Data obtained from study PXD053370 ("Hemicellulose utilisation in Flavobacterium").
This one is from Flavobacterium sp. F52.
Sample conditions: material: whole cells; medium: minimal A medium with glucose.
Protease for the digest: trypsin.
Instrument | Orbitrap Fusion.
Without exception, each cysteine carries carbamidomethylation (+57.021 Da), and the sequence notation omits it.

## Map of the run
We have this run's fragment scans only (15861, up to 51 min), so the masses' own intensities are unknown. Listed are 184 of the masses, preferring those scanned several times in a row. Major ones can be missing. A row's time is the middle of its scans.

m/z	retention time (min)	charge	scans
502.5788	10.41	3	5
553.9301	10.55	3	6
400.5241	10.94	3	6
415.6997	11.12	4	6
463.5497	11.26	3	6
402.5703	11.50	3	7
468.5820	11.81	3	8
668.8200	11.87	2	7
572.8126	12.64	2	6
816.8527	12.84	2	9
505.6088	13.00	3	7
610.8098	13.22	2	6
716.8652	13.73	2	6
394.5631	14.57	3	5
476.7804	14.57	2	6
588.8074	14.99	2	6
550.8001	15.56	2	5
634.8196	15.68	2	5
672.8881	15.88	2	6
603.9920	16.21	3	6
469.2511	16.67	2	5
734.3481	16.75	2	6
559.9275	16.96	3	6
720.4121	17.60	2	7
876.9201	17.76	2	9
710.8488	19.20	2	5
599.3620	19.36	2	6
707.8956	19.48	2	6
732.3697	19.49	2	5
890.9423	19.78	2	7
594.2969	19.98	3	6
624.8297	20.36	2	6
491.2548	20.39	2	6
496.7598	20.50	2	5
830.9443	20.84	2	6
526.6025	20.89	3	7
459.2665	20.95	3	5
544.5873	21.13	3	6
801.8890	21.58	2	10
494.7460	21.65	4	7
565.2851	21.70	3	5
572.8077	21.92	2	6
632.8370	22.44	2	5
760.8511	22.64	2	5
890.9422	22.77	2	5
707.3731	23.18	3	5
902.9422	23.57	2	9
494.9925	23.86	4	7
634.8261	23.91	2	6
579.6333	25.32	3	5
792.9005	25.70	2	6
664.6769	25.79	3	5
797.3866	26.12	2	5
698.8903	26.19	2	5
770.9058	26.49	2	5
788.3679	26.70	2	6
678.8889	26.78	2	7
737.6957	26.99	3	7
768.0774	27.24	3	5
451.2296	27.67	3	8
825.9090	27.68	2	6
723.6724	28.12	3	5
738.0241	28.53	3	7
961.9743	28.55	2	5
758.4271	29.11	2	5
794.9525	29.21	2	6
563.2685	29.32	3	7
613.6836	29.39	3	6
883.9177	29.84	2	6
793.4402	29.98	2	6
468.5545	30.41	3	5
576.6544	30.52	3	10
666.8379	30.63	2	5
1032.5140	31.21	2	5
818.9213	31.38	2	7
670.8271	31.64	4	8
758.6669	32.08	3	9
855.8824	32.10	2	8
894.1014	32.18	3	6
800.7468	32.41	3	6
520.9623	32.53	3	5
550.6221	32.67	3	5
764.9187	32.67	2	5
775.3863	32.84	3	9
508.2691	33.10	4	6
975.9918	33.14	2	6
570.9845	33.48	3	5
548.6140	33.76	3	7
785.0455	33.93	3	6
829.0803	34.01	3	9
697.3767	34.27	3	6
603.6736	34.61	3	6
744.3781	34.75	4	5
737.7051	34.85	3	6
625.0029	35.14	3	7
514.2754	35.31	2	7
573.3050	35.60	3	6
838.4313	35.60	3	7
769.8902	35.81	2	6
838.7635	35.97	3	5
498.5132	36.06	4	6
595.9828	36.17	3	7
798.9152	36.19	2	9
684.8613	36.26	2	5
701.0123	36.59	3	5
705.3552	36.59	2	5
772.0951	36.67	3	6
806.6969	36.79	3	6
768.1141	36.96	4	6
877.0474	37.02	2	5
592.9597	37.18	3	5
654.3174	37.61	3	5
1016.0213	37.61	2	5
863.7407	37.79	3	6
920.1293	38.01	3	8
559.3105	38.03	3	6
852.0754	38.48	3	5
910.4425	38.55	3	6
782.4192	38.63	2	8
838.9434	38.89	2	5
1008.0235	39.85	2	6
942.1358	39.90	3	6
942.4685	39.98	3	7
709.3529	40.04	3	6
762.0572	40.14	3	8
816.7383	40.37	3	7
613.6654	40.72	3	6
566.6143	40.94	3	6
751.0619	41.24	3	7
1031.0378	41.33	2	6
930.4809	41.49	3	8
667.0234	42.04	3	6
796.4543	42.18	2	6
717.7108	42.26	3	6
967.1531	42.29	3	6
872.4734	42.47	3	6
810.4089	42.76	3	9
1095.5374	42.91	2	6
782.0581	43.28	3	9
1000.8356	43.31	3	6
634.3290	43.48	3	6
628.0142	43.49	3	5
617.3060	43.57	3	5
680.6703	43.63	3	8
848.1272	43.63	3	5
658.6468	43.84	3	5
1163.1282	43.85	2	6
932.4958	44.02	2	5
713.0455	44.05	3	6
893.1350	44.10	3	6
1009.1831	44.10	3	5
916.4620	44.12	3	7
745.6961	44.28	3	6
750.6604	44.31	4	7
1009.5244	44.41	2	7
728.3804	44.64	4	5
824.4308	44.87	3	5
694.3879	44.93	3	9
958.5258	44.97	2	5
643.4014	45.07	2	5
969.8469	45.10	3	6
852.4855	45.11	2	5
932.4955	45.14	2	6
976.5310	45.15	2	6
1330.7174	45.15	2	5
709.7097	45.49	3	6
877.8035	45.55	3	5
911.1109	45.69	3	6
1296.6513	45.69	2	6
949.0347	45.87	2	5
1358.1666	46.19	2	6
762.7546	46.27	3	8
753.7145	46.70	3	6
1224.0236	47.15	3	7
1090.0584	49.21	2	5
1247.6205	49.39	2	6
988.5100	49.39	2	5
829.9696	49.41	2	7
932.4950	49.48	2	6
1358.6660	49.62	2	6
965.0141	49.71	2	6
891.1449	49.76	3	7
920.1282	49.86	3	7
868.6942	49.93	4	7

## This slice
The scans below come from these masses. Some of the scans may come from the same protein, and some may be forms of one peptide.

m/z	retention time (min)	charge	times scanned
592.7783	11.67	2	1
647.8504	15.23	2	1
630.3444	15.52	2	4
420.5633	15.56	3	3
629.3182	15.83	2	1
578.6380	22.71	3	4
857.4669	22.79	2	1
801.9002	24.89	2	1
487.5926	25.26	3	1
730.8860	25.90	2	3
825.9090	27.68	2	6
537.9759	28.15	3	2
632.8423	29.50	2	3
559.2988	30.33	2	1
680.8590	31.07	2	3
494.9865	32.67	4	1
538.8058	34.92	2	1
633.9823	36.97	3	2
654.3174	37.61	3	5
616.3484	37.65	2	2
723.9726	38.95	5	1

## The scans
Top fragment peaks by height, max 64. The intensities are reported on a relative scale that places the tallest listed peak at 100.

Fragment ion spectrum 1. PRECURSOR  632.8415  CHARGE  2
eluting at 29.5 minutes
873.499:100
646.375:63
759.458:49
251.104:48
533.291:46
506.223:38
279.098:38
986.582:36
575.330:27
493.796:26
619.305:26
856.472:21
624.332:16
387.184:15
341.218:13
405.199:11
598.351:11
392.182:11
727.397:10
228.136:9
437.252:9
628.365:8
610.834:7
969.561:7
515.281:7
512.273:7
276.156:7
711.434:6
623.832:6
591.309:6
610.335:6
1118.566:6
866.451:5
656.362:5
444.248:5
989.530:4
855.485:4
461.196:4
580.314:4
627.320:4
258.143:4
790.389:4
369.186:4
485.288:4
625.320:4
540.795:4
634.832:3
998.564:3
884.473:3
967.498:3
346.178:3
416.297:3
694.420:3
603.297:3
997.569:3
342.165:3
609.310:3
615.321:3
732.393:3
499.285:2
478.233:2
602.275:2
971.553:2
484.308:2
Interpretation: DYLNILKEEK
Probability: 99%
Runners-up: none in contention
Annotation: 276.16 is y2 +EK, 405.20 is y3 +E, 533.29 is y4 +K, 646.38 is y5 +L, 759.46 is y6 +I, 873.50 is y7 +N, 437.25 is y7++, 986.58 is y8 +L, 493.80 is y8++, 575.33 is y9++ +Y, 279.10 is b2 +DY, 392.18 is b3 +L, 506.22 is b4 +N, 619.31 is b5 +I, 732.39 is b6 +L, 989.53 is b8 +KE, 1118.57 is b9 +E, 258.14 is y2-H2O, 387.18 is y3-H2O, 515.28 is y4-H2O, 628.37 is y5-H2O, 855.49 is y7-H2O, 856.47 is y7-NH3, 969.56 is y8-NH3, 485.29 is y8-NH3++, 602.28 is b5-NH3, 251.10 is a2, 591.31 is a5, 623.83 is parent-H2O++, 624.33 is parent-NH3++, 341.22 is int(LNI), 484.31 is int(ILKE)

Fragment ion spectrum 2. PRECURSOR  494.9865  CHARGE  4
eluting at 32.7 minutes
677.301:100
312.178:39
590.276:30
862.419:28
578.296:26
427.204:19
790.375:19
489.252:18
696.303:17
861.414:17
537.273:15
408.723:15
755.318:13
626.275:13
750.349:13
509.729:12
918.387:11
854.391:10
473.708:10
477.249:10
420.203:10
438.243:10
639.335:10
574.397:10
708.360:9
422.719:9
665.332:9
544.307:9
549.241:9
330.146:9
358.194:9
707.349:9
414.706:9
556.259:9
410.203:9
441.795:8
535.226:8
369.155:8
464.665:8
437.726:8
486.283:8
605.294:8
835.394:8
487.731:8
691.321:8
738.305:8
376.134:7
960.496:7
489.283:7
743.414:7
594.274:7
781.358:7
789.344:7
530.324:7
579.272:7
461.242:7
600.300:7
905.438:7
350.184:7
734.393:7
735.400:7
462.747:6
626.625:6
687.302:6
Interpretation: VEIHPMM[+15.9949]YVALSYDHR
Probability: 80%
Runners-up: VEIHPM[+15.9949]MYVALSYDHR (20%)
Same sequence; the site is what is uncertain.
Source protein: Dihydrolipoyllysine-residue succinyltransferase component of 2-oxoglutarate dehydrogenase complex (sucB, A0AAC9CZ59, Flavobacterium anhuiense)
Annotation (first sequence): 312.18 is y2 +HR, 427.20 is y3 +D, 590.28 is y4 +Y, 677.30 is y5 +S, 790.38 is y6 +L, 861.41 is y7 +A, 960.50 is y8 +V, 626.63 is y15+++, 707.35 is b6, 854.39 is b7 +M[+15.9949], 594.27 is b10++ +YVA, 330.15 is y5-H2O++, 461.24 is b4-H2O, 376.13 is int(PMM[+15.9949])

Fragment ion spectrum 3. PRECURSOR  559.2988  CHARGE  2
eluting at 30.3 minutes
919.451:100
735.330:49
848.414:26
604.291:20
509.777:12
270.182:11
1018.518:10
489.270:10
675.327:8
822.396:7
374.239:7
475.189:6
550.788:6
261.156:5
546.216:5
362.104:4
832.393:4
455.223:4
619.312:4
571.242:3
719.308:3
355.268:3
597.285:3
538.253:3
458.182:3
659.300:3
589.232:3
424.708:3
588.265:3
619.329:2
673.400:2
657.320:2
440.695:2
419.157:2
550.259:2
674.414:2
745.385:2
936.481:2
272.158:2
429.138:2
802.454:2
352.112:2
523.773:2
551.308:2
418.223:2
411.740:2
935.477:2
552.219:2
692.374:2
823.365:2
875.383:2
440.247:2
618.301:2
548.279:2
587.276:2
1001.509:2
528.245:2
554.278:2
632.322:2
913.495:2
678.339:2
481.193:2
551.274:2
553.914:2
Interpretation: VVALMDDLNK
Probability: 99%
Runners-up: none in contention
Source protein: Chromosome segregation protein SMC (BB050_03019, A0AAC9D1Y3, Flavobacterium anhuiense)
Annotation: 261.16 is y2 +NK, 374.24 is y3 +L, 489.27 is y4 +D, 604.29 is y5 +D, 735.33 is y6 +M, 848.41 is y7 +L, 424.71 is y7++, 919.45 is y8 +A, 1018.52 is y9 +V, 270.18 is b3 +VVA, 550.79 is parent-NH3++

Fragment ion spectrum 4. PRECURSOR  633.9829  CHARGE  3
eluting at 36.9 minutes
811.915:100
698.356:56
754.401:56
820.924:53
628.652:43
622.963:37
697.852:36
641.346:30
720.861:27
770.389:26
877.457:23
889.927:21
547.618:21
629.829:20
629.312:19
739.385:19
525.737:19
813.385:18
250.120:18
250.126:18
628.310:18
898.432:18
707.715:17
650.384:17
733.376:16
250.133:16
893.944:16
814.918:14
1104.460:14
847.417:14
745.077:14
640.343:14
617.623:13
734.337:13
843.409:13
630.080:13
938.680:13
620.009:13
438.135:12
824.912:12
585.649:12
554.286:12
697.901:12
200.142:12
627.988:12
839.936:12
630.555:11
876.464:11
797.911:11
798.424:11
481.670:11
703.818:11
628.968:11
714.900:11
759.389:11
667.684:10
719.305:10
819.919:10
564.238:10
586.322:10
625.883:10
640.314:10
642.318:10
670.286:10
Interpretation: NYDLDTAKEEAYQLVK
Probability: 90%
Runners-up: none in contention
Source protein: Guanylate kinase (gmk, A0A1G5CI85, Flavobacterium anhuiense)
Annotation: 650.38 is y5, 640.34 is y11++, 697.85 is y12++ +D, 754.40 is y13++ +L, 811.92 is y14++ +D, 525.74 is b9++, 250.12 is a2, 628.31 is parent-NH3+++, 698.36 is y12++ 13C

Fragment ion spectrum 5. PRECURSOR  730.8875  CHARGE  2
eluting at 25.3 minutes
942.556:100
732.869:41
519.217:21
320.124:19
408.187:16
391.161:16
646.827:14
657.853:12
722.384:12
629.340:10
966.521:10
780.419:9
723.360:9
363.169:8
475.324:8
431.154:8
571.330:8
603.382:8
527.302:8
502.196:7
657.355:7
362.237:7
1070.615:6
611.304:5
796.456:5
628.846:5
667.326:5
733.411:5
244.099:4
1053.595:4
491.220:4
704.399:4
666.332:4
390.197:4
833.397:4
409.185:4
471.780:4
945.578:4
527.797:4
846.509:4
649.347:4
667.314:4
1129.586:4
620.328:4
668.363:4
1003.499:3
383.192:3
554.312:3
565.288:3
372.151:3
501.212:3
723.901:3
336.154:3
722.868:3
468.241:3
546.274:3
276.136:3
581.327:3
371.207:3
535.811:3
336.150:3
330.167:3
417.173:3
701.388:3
Interpretation: FGDAQPLEQLSKK
Probability: 99%
Runners-up: none in contention
Source protein: Aspartate kinase (SAMN02927916_0438, A0ABY0L842, Flavobacterium anhuiense)
Annotation: 362.24 is y3 +SKK, 475.32 is y4 +L, 603.38 is y5 +Q, 942.56 is y8 +PLE, 471.78 is y8++, 1070.62 is y9 +Q, 535.81 is y9++, 571.33 is y10++ +A, 628.85 is y11++ +D, 657.36 is y12++ +G, 320.12 is b3 +FGD, 391.16 is b4 +A, 519.22 is b5 +Q, 1053.60 is y9-NH3, 527.30 is y9-NH3++, 620.33 is y11-NH3++, 501.21 is b5-H2O, 502.20 is b5-NH3, 491.22 is a5, 722.38 is parent-NH3++, 372.15 is int(GDAQ), 468.24 is int(QPLE), 581.33 is int(PLEQL), 668.36 is int(PLEQLS)

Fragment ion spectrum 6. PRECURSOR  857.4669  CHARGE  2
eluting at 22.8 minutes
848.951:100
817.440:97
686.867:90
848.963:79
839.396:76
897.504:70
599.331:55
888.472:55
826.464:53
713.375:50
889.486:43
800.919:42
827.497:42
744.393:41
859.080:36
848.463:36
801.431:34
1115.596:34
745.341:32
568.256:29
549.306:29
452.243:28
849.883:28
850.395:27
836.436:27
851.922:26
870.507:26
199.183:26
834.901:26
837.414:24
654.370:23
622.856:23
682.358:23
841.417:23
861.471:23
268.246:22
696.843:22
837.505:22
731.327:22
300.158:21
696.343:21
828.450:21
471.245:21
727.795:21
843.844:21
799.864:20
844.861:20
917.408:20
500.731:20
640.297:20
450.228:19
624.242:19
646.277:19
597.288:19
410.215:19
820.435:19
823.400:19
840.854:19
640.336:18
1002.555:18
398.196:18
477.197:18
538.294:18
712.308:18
Interpretation: ILDEKNIAPASVTGTGK
Probability: 99%
Runners-up: none in contention
Source protein: Dihydrolipoyllysine-residue succinyltransferase component of 2-oxoglutarate dehydrogenase complex (sucB, A0AAC9CZ59, Flavobacterium anhuiense)
Annotation: 817.44 is y9, 888.47 is y10 +A, 1115.60 is y12 +NI, 686.87 is y14++ +EK, 744.39 is y15++ +D, 800.92 is y16++ +L, 471.25 is b4, 599.33 is b5 +K, 713.38 is b6 +N, 826.46 is b7 +I, 897.50 is b8 +A, 549.31 is y12-H2O++, 696.34 is b6-NH3, 199.18 is a2, 848.46 is parent-H2O++, 848.96 is parent-NH3++

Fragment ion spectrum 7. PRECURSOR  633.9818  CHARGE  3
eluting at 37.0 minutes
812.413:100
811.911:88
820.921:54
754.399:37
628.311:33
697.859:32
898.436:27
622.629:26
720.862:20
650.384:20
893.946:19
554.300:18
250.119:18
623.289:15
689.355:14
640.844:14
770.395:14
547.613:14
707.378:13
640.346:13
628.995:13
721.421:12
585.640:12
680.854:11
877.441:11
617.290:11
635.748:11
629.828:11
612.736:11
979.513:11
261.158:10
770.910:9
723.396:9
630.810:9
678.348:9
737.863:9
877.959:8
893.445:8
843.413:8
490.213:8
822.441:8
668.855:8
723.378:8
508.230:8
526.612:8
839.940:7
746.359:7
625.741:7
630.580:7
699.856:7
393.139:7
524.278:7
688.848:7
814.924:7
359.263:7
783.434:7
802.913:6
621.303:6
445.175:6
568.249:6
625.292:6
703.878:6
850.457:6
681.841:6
Same precursor as scan 4 and at about the same time. Recurring here: scan 4's y5, y11++, y12++, y13++ and y14++.
Interpretation: NYDLDTAKEEAYQLVK
Probability: 99%
Runners-up: none in contention
Source protein: Guanylate kinase (gmk, A0A1G5CI85, Flavobacterium anhuiense)
Annotation: 359.26 is y3 +LVK, 650.38 is y5 +YQ, 721.42 is y6 +A, 850.46 is y7 +E, 979.51 is y8 +E, 554.30 is y9++ +K, 640.35 is y11++ +TA, 697.86 is y12++ +D, 754.40 is y13++ +L, 811.91 is y14++ +D, 893.45 is y15++ +Y, 393.14 is b3 +NYD, 688.85 is y12-H2O++, 802.91 is y14-H2O++, 250.12 is a2, 628.31 is parent-NH3+++, 640.84 is y11++ 13C, 812.41 is y14++ 13C

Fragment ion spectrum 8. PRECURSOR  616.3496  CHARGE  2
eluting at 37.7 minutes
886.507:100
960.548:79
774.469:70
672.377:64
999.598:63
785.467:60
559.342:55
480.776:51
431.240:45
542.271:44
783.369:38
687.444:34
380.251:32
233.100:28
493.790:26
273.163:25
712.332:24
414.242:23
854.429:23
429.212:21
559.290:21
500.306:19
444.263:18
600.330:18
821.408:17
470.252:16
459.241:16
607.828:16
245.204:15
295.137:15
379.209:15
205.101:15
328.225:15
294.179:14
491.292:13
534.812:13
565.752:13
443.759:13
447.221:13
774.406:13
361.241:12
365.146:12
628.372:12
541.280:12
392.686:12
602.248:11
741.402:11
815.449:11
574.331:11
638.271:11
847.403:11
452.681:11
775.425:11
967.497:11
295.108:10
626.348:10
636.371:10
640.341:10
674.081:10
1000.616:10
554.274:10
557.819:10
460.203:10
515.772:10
Interpretation: TMLTLIQHFK
Probability: 90%
Runners-up: none in contention
Annotation: 294.18 is y2 +FK, 431.24 is y3 +H, 559.29 is y4 +Q, 672.38 is y5 +I, 785.47 is y6 +L, 886.51 is y7 +T, 443.76 is y7++, 999.60 is y8 +L, 500.31 is y8++, 447.22 is b4, 542.27 is y4-NH3, 491.29 is y8-H2O++, 429.21 is b4-H2O, 205.10 is a2, 607.83 is parent-NH3++, 379.21 is int(IQH)

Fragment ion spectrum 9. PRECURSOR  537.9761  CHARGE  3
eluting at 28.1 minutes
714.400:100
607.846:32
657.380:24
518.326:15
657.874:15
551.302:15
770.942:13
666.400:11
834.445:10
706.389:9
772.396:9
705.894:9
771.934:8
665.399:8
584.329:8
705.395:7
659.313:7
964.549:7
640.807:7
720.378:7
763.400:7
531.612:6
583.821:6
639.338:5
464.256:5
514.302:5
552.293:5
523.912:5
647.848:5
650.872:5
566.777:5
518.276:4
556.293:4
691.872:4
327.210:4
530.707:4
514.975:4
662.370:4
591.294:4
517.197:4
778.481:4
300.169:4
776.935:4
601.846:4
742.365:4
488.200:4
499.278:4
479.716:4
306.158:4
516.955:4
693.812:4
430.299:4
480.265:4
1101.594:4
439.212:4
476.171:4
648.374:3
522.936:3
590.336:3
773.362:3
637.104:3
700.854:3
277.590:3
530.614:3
Interpretation: ALNVIHGEIFGVSKK
Probability: 99%
Runners-up: none in contention
Source protein: Aspartate kinase (SAMN02927916_0438, A0ABY0L842, Flavobacterium anhuiense)
Annotation: 518.33 is y5, 665.40 is y6 +F, 778.48 is y7 +I, 964.55 is y9 +GE, 1101.59 is y10 +H, 551.30 is y10++, 607.85 is y11++ +I, 657.38 is y12++ +V, 714.40 is y13++ +N, 770.94 is y14++ +L, 648.37 is b6, 705.40 is b7 +G, 834.45 is b8 +E, 705.89 is y13-NH3++, 464.26 is int(NVIH)

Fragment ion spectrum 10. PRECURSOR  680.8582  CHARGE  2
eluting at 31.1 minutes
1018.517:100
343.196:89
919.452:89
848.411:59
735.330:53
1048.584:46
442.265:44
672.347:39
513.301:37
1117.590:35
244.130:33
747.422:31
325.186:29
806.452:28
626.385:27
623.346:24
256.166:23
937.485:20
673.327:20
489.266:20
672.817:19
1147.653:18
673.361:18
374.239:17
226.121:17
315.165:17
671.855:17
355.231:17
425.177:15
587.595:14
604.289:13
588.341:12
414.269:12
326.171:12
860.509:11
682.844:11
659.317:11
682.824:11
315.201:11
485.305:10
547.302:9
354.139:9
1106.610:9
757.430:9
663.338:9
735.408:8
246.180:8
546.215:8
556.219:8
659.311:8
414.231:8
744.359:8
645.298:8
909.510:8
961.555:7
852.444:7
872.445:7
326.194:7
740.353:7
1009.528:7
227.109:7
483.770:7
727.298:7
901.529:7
Relative to scan 3, the neutral mass is about 243.12 Da heavier. Shared peaks include that scan's y3, y4, y5, y6, y7, y8 and y9. Moved by the same mass: scan 3's b3 to 513.30 (b5 here).
Interpretation: DKVVALMDDLNK
Probability: 99%
Runners-up: none in contention
Source protein: Chromosome segregation protein SMC (BB050_03019, A0AAC9D1Y3, Flavobacterium anhuiense)
Annotation: 374.24 is y3 +LNK, 489.27 is y4 +D, 604.29 is y5 +D, 735.33 is y6 +M, 848.41 is y7 +L, 919.45 is y8 +A, 1018.52 is y9 +V, 1117.59 is y10 +V, 623.35 is y11++ +K, 244.13 is b2 +DK, 343.20 is b3 +V, 442.27 is b4 +V, 513.30 is b5 +A, 626.39 is b6 +L, 757.43 is b7 +M, 872.45 is b8 +D, 226.12 is b2-H2O, 325.19 is b3-H2O, 326.17 is b3-NH3, 315.20 is a3, 414.27 is a4, 485.31 is a5, 671.86 is parent-H2O++, 672.35 is parent-NH3++

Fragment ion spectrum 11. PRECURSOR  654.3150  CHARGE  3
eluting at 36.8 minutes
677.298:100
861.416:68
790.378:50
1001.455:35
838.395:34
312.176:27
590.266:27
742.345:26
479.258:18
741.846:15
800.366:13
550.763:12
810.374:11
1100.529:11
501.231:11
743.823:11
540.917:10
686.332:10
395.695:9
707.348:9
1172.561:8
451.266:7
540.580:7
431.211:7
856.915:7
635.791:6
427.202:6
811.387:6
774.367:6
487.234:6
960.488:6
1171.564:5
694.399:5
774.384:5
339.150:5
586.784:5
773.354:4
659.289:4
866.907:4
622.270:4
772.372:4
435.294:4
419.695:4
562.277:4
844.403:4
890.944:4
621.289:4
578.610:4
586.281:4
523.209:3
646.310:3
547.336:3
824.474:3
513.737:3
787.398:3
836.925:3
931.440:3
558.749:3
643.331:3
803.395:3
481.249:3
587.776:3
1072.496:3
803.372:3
Interpretation: VEIHPMMYVALSYDHR
Probability: 99%
Runners-up: none in contention
Source protein: Dihydrolipoyllysine-residue succinyltransferase component of 2-oxoglutarate dehydrogenase complex (sucB, A0AAC9CZ59, Flavobacterium anhuiense)
Annotation: 312.18 is y2 +HR, 427.20 is y3 +D, 590.27 is y4 +Y, 677.30 is y5 +S, 339.15 is y5++, 790.38 is y6 +L, 395.70 is y6++, 861.42 is y7 +A, 431.21 is y7++, 960.49 is y8 +V, 562.28 is y9++ +Y, 741.85 is y12++ +PMM, 810.37 is y13++ +H, 540.58 is y13+++, 866.91 is y14++ +I, 931.44 is y15++ +E, 621.29 is y15+++, 479.26 is b4, 707.35 is b6 +PM, 838.40 is b7 +M, 419.70 is b7++, 1001.46 is b8 +Y, 501.23 is b8++, 1100.53 is b9 +V, 550.76 is b9++, 1171.56 is b10 +A, 586.28 is b10++, 686.33 is b12++ +LS, 659.29 is y5-H2O, 772.37 is y6-H2O, 773.35 is y6-NH3, 844.40 is y7-NH3, 451.27 is a4, 622.27 is int(PMMYV), 540.92 is y13+++ 13C, 586.78 is b10++ 13C, 742.35 is y12++ 13C, 1172.56 is b10 13C

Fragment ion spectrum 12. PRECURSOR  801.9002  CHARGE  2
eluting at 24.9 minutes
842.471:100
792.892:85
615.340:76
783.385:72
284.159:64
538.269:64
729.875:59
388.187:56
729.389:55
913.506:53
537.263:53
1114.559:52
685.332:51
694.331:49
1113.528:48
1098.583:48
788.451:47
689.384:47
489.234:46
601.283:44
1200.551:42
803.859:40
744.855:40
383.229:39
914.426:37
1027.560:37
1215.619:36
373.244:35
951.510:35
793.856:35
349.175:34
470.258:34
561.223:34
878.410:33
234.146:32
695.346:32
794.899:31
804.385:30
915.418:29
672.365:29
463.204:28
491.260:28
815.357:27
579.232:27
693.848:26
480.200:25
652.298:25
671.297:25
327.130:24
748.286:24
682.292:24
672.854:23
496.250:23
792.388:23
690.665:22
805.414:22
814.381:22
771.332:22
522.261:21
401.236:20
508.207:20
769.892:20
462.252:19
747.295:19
Interpretation: SGDKTYYVQVIDSK
Probability: 99%
Runners-up: none in contention
Source protein: a variant or close relative of Chromosome segregation protein SMC (BB050_03019, A0AAC9D1Y3, Flavobacterium anhuiense)
Annotation: 234.15 is y2 +SK, 349.18 is y3 +D, 462.25 is y4 +I, 689.38 is y6 +QV, 788.45 is y7 +V, 951.51 is y8 +Y, 1114.56 is y9 +Y, 1215.62 is y10 +T, 672.37 is y11++ +K, 729.88 is y12++ +D, 388.19 is b4, 489.23 is b5 +T, 652.30 is b6 +Y, 815.36 is b7 +Y, 914.43 is b8 +V, 685.33 is b12++, 792.89 is parent-H2O++

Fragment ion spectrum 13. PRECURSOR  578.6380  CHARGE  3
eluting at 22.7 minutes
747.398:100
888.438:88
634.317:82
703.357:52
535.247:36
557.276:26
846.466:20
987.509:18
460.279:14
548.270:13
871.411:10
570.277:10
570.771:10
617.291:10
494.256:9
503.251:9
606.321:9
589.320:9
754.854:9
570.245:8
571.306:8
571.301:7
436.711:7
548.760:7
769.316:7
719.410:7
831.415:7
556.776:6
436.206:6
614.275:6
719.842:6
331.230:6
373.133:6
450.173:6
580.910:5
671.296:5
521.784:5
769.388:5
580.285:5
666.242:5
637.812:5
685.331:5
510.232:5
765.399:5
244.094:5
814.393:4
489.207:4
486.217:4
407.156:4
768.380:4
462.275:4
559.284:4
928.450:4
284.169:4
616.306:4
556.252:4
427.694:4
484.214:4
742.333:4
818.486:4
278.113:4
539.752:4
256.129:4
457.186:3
Interpretation: KYNEVLVGQNEELAK
Probability: 99%
Runners-up: none in contention
Source protein: Chromosome segregation protein SMC (BB050_03019, A0AAC9D1Y3, Flavobacterium anhuiense)
Annotation: 331.23 is y3 +LAK, 460.28 is y4 +E, 589.32 is y5 +E, 703.36 is y6 +N, 831.42 is y7 +Q, 888.44 is y8 +G, 987.51 is y9 +V, 494.26 is y9++, 535.25 is b4, 634.32 is b5 +V, 747.40 is b6 +L, 846.47 is b7 +V, 637.81 is b11++, 571.31 is y5-H2O, 814.39 is y7-NH3, 871.41 is y8-NH3, 436.21 is y8-NH3++, 616.31 is b5-H2O, 617.29 is b5-NH3, 606.32 is a5, 278.11 is int(YN), 373.13 is int(NEE), 407.16 is int(YNE), 486.22 is int(NEEL)

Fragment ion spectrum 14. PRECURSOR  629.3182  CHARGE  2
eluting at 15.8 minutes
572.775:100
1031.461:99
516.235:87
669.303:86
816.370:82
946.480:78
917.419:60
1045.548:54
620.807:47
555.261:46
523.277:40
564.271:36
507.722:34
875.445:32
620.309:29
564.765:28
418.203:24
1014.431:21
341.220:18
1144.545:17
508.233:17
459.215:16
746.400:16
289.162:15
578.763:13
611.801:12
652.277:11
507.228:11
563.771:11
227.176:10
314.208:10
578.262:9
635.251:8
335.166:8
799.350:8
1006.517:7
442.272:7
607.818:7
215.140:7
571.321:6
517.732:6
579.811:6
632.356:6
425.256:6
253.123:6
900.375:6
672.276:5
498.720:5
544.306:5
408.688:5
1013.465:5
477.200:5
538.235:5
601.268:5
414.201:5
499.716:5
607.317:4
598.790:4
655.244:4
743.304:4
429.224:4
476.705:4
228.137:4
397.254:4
Interpretation: ILNTFNHENR
Probability: 99%
Runners-up: none in contention
Source protein: Aspartate kinase (SAMN02927916_0438, A0ABY0L842, Flavobacterium anhuiense)
Annotation: 289.16 is y2 +NR, 418.20 is y3 +E, 555.26 is y4 +H, 669.30 is y5 +N, 816.37 is y6 +F, 408.69 is y6++, 917.42 is y7 +T, 459.22 is y7++, 1031.46 is y8 +N, 516.24 is y8++, 1144.55 is y9 +L, 572.78 is y9++, 227.18 is b2 +IL, 341.22 is b3 +N, 538.24 is y4-NH3, 652.28 is y5-NH3, 799.35 is y6-NH3, 1014.43 is y8-NH3, 507.23 is y8-H2O++, 507.72 is y8-NH3++, 563.77 is y9-H2O++, 564.27 is y9-NH3++, 571.32 is b5-H2O, 620.31 is parent-H2O++, 620.81 is parent-NH3++

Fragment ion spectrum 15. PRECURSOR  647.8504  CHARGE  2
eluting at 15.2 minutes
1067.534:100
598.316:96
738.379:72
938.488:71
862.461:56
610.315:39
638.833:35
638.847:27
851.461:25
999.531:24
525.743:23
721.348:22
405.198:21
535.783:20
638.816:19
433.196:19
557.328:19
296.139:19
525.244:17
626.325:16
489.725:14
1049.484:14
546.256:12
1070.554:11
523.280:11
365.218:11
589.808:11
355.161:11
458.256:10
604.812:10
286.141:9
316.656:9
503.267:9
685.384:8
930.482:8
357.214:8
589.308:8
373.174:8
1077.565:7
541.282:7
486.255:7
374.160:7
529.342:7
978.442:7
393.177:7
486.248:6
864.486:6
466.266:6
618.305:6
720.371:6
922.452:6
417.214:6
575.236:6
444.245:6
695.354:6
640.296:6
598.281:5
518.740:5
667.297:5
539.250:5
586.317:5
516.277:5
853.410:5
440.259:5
Interpretation: VKESIQSGTFAK
Probability: 99%
Runners-up: none in contention
Source protein: Uncharacterized protein (BB050_01670, A0AAC9D171, Flavobacterium anhuiense)
Annotation: 365.22 is y3 +FAK, 466.27 is y4 +T, 523.28 is y5 +G, 610.32 is y6 +S, 738.38 is y7 +Q, 851.46 is y8 +I, 938.49 is y9 +S, 1067.53 is y10 +E, 598.32 is y11++ +K, 357.21 is b3 +VKE, 444.25 is b4 +S, 557.33 is b5 +I, 685.38 is b6 +Q, 930.48 is b9 +SGT, 1077.57 is b10 +F, 720.37 is y7-H2O, 721.35 is y7-NH3, 589.31 is y11-H2O++, 589.81 is y11-NH3++, 638.85 is parent-H2O++, 393.18 is int(SGTF), 458.26 is int(KESI)

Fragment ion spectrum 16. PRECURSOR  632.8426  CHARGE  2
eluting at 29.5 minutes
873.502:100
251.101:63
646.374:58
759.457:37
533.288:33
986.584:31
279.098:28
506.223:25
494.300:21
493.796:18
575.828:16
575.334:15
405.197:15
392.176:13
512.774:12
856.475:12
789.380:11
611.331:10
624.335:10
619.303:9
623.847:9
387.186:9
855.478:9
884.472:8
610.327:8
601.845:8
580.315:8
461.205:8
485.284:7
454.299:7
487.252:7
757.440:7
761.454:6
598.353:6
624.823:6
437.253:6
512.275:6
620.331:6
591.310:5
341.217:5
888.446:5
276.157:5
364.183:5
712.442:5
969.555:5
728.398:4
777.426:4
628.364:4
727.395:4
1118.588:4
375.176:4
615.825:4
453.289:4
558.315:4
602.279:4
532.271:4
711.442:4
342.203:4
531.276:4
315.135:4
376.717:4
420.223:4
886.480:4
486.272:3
The same precursor as scan 1 and at about the same time. The peaks in common include that scan's y4, y5, y6, y7, y7++, y8, y8++ and y9++.
Interpretation: DYLNILKEEK
Probability: 99%
Runners-up: none in contention
Annotation: 276.16 is y2 +EK, 405.20 is y3 +E, 533.29 is y4 +K, 646.37 is y5 +L, 759.46 is y6 +I, 873.50 is y7 +N, 437.25 is y7++, 986.58 is y8 +L, 493.80 is y8++, 575.33 is y9++ +Y, 279.10 is b2 +DY, 392.18 is b3 +L, 506.22 is b4 +N, 619.30 is b5 +I, 387.19 is y3-H2O, 628.36 is y5-H2O, 856.48 is y7-NH3, 969.56 is y8-NH3, 485.28 is y8-NH3++, 602.28 is b5-NH3, 251.10 is a2, 364.18 is a3, 591.31 is a5, 624.34 is parent-NH3++, 341.22 is int(LNI), 454.30 is int(LNIL), 494.30 is y8++ 13C

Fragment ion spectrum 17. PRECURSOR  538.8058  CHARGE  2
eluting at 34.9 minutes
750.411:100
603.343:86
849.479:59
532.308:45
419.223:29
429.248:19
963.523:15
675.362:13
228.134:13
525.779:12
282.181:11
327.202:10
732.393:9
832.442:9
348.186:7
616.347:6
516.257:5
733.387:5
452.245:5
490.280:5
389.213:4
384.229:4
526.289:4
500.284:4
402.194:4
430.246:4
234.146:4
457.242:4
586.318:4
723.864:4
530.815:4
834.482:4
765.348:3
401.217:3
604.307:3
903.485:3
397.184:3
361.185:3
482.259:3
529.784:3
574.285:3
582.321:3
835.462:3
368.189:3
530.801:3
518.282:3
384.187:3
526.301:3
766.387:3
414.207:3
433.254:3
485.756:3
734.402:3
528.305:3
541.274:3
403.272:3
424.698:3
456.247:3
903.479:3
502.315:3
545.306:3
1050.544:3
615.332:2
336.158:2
Interpretation: LNVFAIANSK
Probability: 99%
Runners-up: none in contention
Source protein: Aspartate kinase (SAMN02927916_0438, A0ABY0L842, Flavobacterium anhuiense)
Annotation: 234.15 is y2 +SK, 348.19 is y3 +N, 419.22 is y4 +A, 532.31 is y5 +I, 603.34 is y6 +A, 750.41 is y7 +F, 849.48 is y8 +V, 963.52 is y9 +N, 228.13 is b2 +LN, 327.20 is b3 +V, 545.31 is b5 +FA, 401.22 is y4-H2O, 402.19 is y4-NH3, 586.32 is y6-NH3, 733.39 is y7-NH3, 457.24 is b4-NH3, 361.19 is int(NVF)

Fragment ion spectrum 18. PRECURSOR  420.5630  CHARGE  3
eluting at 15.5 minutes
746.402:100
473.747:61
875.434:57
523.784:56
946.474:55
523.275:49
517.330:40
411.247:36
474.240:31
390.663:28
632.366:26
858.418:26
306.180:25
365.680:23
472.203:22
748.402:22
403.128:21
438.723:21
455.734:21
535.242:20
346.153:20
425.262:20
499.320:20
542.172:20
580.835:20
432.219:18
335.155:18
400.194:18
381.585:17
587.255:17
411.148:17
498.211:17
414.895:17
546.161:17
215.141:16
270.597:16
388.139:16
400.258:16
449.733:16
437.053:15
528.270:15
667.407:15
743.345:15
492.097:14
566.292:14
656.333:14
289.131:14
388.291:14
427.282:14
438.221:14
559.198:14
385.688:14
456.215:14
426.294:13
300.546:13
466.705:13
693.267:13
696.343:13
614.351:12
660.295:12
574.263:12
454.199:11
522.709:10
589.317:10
Interpretation: TLVAENDELKK
Probability: 99%
Runners-up: none in contention
Source protein: Chromosome segregation protein SMC (BB050_03019, A0AAC9D1Y3, Flavobacterium anhuiense)
Annotation: 388.29 is y3 +LKK, 517.33 is y4 +E, 632.37 is y5 +D, 746.40 is y6 +N, 875.43 is y7 +E, 438.22 is y7++, 946.47 is y8 +A, 473.75 is y8++, 523.28 is y9++ +V, 215.14 is b2 +TL, 743.35 is b7, 499.32 is y4-H2O, 614.35 is y5-H2O, 858.42 is y7-NH3, 414.90 is parent-NH3+++, 472.20 is int(NDEL)

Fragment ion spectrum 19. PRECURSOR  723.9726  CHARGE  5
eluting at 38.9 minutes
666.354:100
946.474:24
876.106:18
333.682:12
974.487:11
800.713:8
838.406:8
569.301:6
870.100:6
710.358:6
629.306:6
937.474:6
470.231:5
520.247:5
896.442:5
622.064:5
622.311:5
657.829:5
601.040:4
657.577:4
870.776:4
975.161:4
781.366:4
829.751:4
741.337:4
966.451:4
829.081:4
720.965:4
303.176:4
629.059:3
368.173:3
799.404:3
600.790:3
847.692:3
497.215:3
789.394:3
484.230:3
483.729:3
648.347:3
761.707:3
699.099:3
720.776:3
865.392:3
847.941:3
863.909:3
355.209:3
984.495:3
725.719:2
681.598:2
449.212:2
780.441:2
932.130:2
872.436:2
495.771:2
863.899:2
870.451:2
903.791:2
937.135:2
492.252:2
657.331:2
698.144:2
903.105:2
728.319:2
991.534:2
Interpretation: MVHEMIDEFGKDKYVVNLGHGILPNIPVDHAK
Probability: 90%
Runners-up: none in contention
Annotation: 355.21 is y3 +HAK, 470.23 is y4 +D, 569.30 is y5 +V, 666.35 is y6 +P, 333.68 is y6++, 495.77 is y9++ +PNI, 368.17 is b3 +MVH, 497.22 is b4 +E, 741.34 is b6 +MI, 800.71 is b21+++, 838.41 is b22+++ +I, 876.11 is b23+++ +L, 946.47 is b25+++ +PN, 648.35 is y6-H2O, 449.21 is int(PVDH), 520.25 is int(PVDHA)

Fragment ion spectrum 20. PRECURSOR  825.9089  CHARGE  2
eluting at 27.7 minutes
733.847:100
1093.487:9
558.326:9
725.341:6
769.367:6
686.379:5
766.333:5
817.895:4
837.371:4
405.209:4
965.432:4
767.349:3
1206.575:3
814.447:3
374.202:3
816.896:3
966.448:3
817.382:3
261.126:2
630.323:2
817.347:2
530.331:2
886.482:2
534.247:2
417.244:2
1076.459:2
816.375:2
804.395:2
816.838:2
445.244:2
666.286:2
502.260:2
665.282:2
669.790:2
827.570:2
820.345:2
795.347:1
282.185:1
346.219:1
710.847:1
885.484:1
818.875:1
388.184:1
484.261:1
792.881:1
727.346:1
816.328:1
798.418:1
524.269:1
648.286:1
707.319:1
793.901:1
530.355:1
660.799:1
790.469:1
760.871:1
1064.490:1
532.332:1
Interpretation: LAPYLQQATMESNGK
Probability: 99%
Runners-up: none in contention
Annotation: 405.21 is y4, 534.25 is y5 +E, 665.28 is y6 +M, 766.33 is y7 +T, 837.37 is y8 +A, 965.43 is y9 +Q, 1093.49 is y10 +Q, 1206.58 is y11 +L, 733.85 is y13++ +PY, 769.37 is y14++ +A, 282.19 is b3 +LAP, 445.24 is b4 +Y, 558.33 is b5 +L, 686.38 is b6 +Q, 814.45 is b7 +Q, 885.48 is b8 +A, 388.18 is y4-NH3, 820.35 is y8-NH3, 1076.46 is y10-NH3, 725.34 is y13-NH3++, 760.87 is y14-NH3++, 530.33 is a5, 816.90 is parent-H2O++, 630.32 is int(PYLQQ)

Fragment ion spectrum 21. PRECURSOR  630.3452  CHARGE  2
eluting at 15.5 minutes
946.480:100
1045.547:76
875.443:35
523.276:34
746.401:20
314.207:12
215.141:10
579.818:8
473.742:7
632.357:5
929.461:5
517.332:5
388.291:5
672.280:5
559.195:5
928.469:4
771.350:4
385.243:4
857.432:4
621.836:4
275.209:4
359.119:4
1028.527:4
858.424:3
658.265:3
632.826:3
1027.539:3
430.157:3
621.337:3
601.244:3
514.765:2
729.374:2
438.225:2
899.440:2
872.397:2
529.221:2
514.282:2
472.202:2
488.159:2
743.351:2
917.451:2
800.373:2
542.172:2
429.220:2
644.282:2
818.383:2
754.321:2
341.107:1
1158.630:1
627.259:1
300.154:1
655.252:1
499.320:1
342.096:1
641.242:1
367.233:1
The same neutral mass as scan 18, at another charge and at about the same time. Shared peaks include scan 18's y4, y5, y6, y7, y7++, y8, y8++ and y9++.
Interpretation: TLVAENDELKK
Probability: 99%
Runners-up: none in contention
Source protein: Chromosome segregation protein SMC (BB050_03019, A0AAC9D1Y3, Flavobacterium anhuiense)
Annotation: 275.21 is y2 +KK, 388.29 is y3 +L, 517.33 is y4 +E, 632.36 is y5 +D, 746.40 is y6 +N, 875.44 is y7 +E, 438.23 is y7++, 946.48 is y8 +A, 473.74 is y8++, 1045.55 is y9 +V, 523.28 is y9++, 1158.63 is y10 +L, 579.82 is y10++, 215.14 is b2 +TL, 314.21 is b3 +V, 385.24 is b4 +A, 514.28 is b5 +E, 743.35 is b7 +ND, 872.40 is b8 +E, 499.32 is y4-H2O, 729.37 is y6-NH3, 857.43 is y7-H2O, 858.42 is y7-NH3, 429.22 is y7-H2O++, 928.47 is y8-H2O, 929.46 is y8-NH3, 1027.54 is y9-H2O, 1028.53 is y9-NH3, 514.77 is y9-NH3++, 367.23 is b4-H2O, 621.34 is parent-H2O++, 621.84 is parent-NH3++, 300.15 is int(VAE), 341.11 is int(END-H2O), 359.12 is int(END), 430.16 is int(AEND), 472.20 is int(NDEL), 488.16 is int(ENDE)

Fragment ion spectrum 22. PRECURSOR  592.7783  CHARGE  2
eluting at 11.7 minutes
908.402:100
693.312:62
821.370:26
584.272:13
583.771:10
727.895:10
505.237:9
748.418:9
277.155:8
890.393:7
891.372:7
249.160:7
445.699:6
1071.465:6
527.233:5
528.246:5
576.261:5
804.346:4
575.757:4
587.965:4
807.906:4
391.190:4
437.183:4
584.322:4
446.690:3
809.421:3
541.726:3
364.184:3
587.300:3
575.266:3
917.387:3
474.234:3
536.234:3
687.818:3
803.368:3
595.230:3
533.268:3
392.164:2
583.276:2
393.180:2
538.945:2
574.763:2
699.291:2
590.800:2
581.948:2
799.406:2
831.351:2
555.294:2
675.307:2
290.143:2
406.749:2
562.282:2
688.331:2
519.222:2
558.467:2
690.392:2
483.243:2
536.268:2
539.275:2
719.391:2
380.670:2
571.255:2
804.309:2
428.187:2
Interpretation: LYSQTSNTDR
Probability: 99%
Runners-up: none in contention
Source protein: Vitamin B12 transporter BtuB (btuB_6, A0AAC9GJV3, Flavobacterium anhuiense)
Annotation: 290.14 is y2 +DR, 391.19 is y3 +T, 505.24 is y4 +N, 693.31 is y6 +TS, 821.37 is y7 +Q, 908.40 is y8 +S, 1071.47 is y9 +Y, 536.23 is y9++, 277.16 is b2 +LY, 364.18 is b3 +S, 675.31 is y6-H2O, 803.37 is y7-H2O, 804.35 is y7-NH3, 890.39 is y8-H2O, 891.37 is y8-NH3, 445.70 is y8-H2O++, 527.23 is y9-H2O++, 474.23 is b4-H2O, 576.26 is b5-NH3, 249.16 is a2, 583.77 is parent-H2O++, 584.27 is parent-NH3++

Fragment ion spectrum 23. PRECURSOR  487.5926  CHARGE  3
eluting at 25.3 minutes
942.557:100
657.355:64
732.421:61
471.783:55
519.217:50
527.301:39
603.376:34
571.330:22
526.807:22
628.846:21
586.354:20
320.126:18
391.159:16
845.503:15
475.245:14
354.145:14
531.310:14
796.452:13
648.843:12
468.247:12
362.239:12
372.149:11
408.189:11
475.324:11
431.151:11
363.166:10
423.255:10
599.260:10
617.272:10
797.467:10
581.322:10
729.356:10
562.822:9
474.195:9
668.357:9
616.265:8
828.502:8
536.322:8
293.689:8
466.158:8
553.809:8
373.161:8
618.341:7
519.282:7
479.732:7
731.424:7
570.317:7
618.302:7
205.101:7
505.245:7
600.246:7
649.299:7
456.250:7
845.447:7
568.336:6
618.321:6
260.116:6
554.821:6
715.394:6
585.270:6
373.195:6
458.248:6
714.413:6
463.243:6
Same neutral mass as scan 5, at another charge and at about the same time. Shared peaks include scan 5's y3, y4, y5, y8, y8++, y10++, y11++ and y12++.
Interpretation: FGDAQPLEQLSKK
Probability: 99%
Runners-up: none in contention
Source protein: Aspartate kinase (SAMN02927916_0438, A0ABY0L842, Flavobacterium anhuiense)
Annotation: 362.24 is y3 +SKK, 475.32 is y4 +L, 603.38 is y5 +Q, 732.42 is y6 +E, 845.50 is y7 +L, 423.26 is y7++, 942.56 is y8 +P, 471.78 is y8++, 571.33 is y10++ +AQ, 628.85 is y11++ +D, 657.36 is y12++ +G, 205.10 is b2 +FG, 320.13 is b3 +D, 391.16 is b4 +A, 519.22 is b5 +Q, 616.27 is b6 +P, 729.36 is b7 +L, 586.35 is y5-NH3, 714.41 is y6-H2O, 715.39 is y6-NH3, 526.81 is y9-H2O++, 527.30 is y9-NH3++, 562.82 is y10-NH3++, 363.17 is a4, 372.15 is int(GDAQ), 468.25 is int(QPLE), 668.36 is int(PLEQLS)

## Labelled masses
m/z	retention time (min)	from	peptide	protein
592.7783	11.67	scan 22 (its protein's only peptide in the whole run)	LYSQTSNTDR	Vitamin B12 transporter BtuB (A0AAC9GJV3) (rests on one peptide)
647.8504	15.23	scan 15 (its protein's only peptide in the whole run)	VKESIQSGTFAK	Uncharacterized protein (A0AAC9D171) (rests on one peptide)
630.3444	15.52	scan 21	TLVAENDELKK	Chromosome segregation protein SMC (A0AAC9D1Y3)
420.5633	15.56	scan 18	TLVAENDELKK	Chromosome segregation protein SMC (A0AAC9D1Y3)
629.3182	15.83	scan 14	ILNTFNHENR	Aspartate kinase (A0ABY0L842)
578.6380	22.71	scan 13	KYNEVLVGQNEELAK	Chromosome segregation protein SMC (A0AAC9D1Y3)
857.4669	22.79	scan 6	ILDEKNIAPASVTGTGK	sucB
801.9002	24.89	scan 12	SGDKTYYVQVIDSK	a variant or close relative of Chromosome segregation protein SMC (A0AAC9D1Y3)
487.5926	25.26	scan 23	FGDAQPLEQLSKK	Aspartate kinase (A0ABY0L842)
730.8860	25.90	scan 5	FGDAQPLEQLSKK	Aspartate kinase (A0ABY0L842)
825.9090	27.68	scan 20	LAPYLQQATMESNGK	-
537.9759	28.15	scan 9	ALNVIHGEIFGVSKK	Aspartate kinase (A0ABY0L842)
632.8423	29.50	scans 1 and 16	DYLNILKEEK	-
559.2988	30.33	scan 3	VVALMDDLNK	Chromosome segregation protein SMC (A0AAC9D1Y3)
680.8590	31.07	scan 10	DKVVALMDDLNK	Chromosome segregation protein SMC (A0AAC9D1Y3)
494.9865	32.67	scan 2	VEIHPMM[+15.9949]YVALSYDHR (site uncertain)	sucB
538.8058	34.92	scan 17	LNVFAIANSK	Aspartate kinase (A0ABY0L842)
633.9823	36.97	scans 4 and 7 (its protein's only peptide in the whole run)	NYDLDTAKEEAYQLVK	gmk (rests on one peptide)
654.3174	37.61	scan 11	VEIHPMMYVALSYDHR	sucB
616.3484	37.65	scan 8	TMLTLIQHFK	-
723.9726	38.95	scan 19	MVHEMIDEFGKDKYVVNLGHGILPNIPVDHAK	-

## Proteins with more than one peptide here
- Scans 2, 6 and 11: 2 peptides of Dihydrolipoyllysine-residue succinyltransferase component of 2-oxoglutarate dehydrogenase complex (sucB, A0AAC9CZ59, Flavobacterium anhuiense). These scans cover residues 147-163 and 378-393 of its 429 residues.
- Scans 3, 10, 12, 13, 18 and 21: 5 peptides of Chromosome segregation protein SMC (BB050_03019, A0AAC9D1Y3, Flavobacterium anhuiense) or of its close relatives.
- Scans 5, 9, 14, 17 and 23: 4 peptides of Aspartate kinase (SAMN02927916_0438, A0ABY0L842, Flavobacterium anhuiense). These scans cover residues 147-159, 271-280, 434-448 and 482-491 of its 804 residues.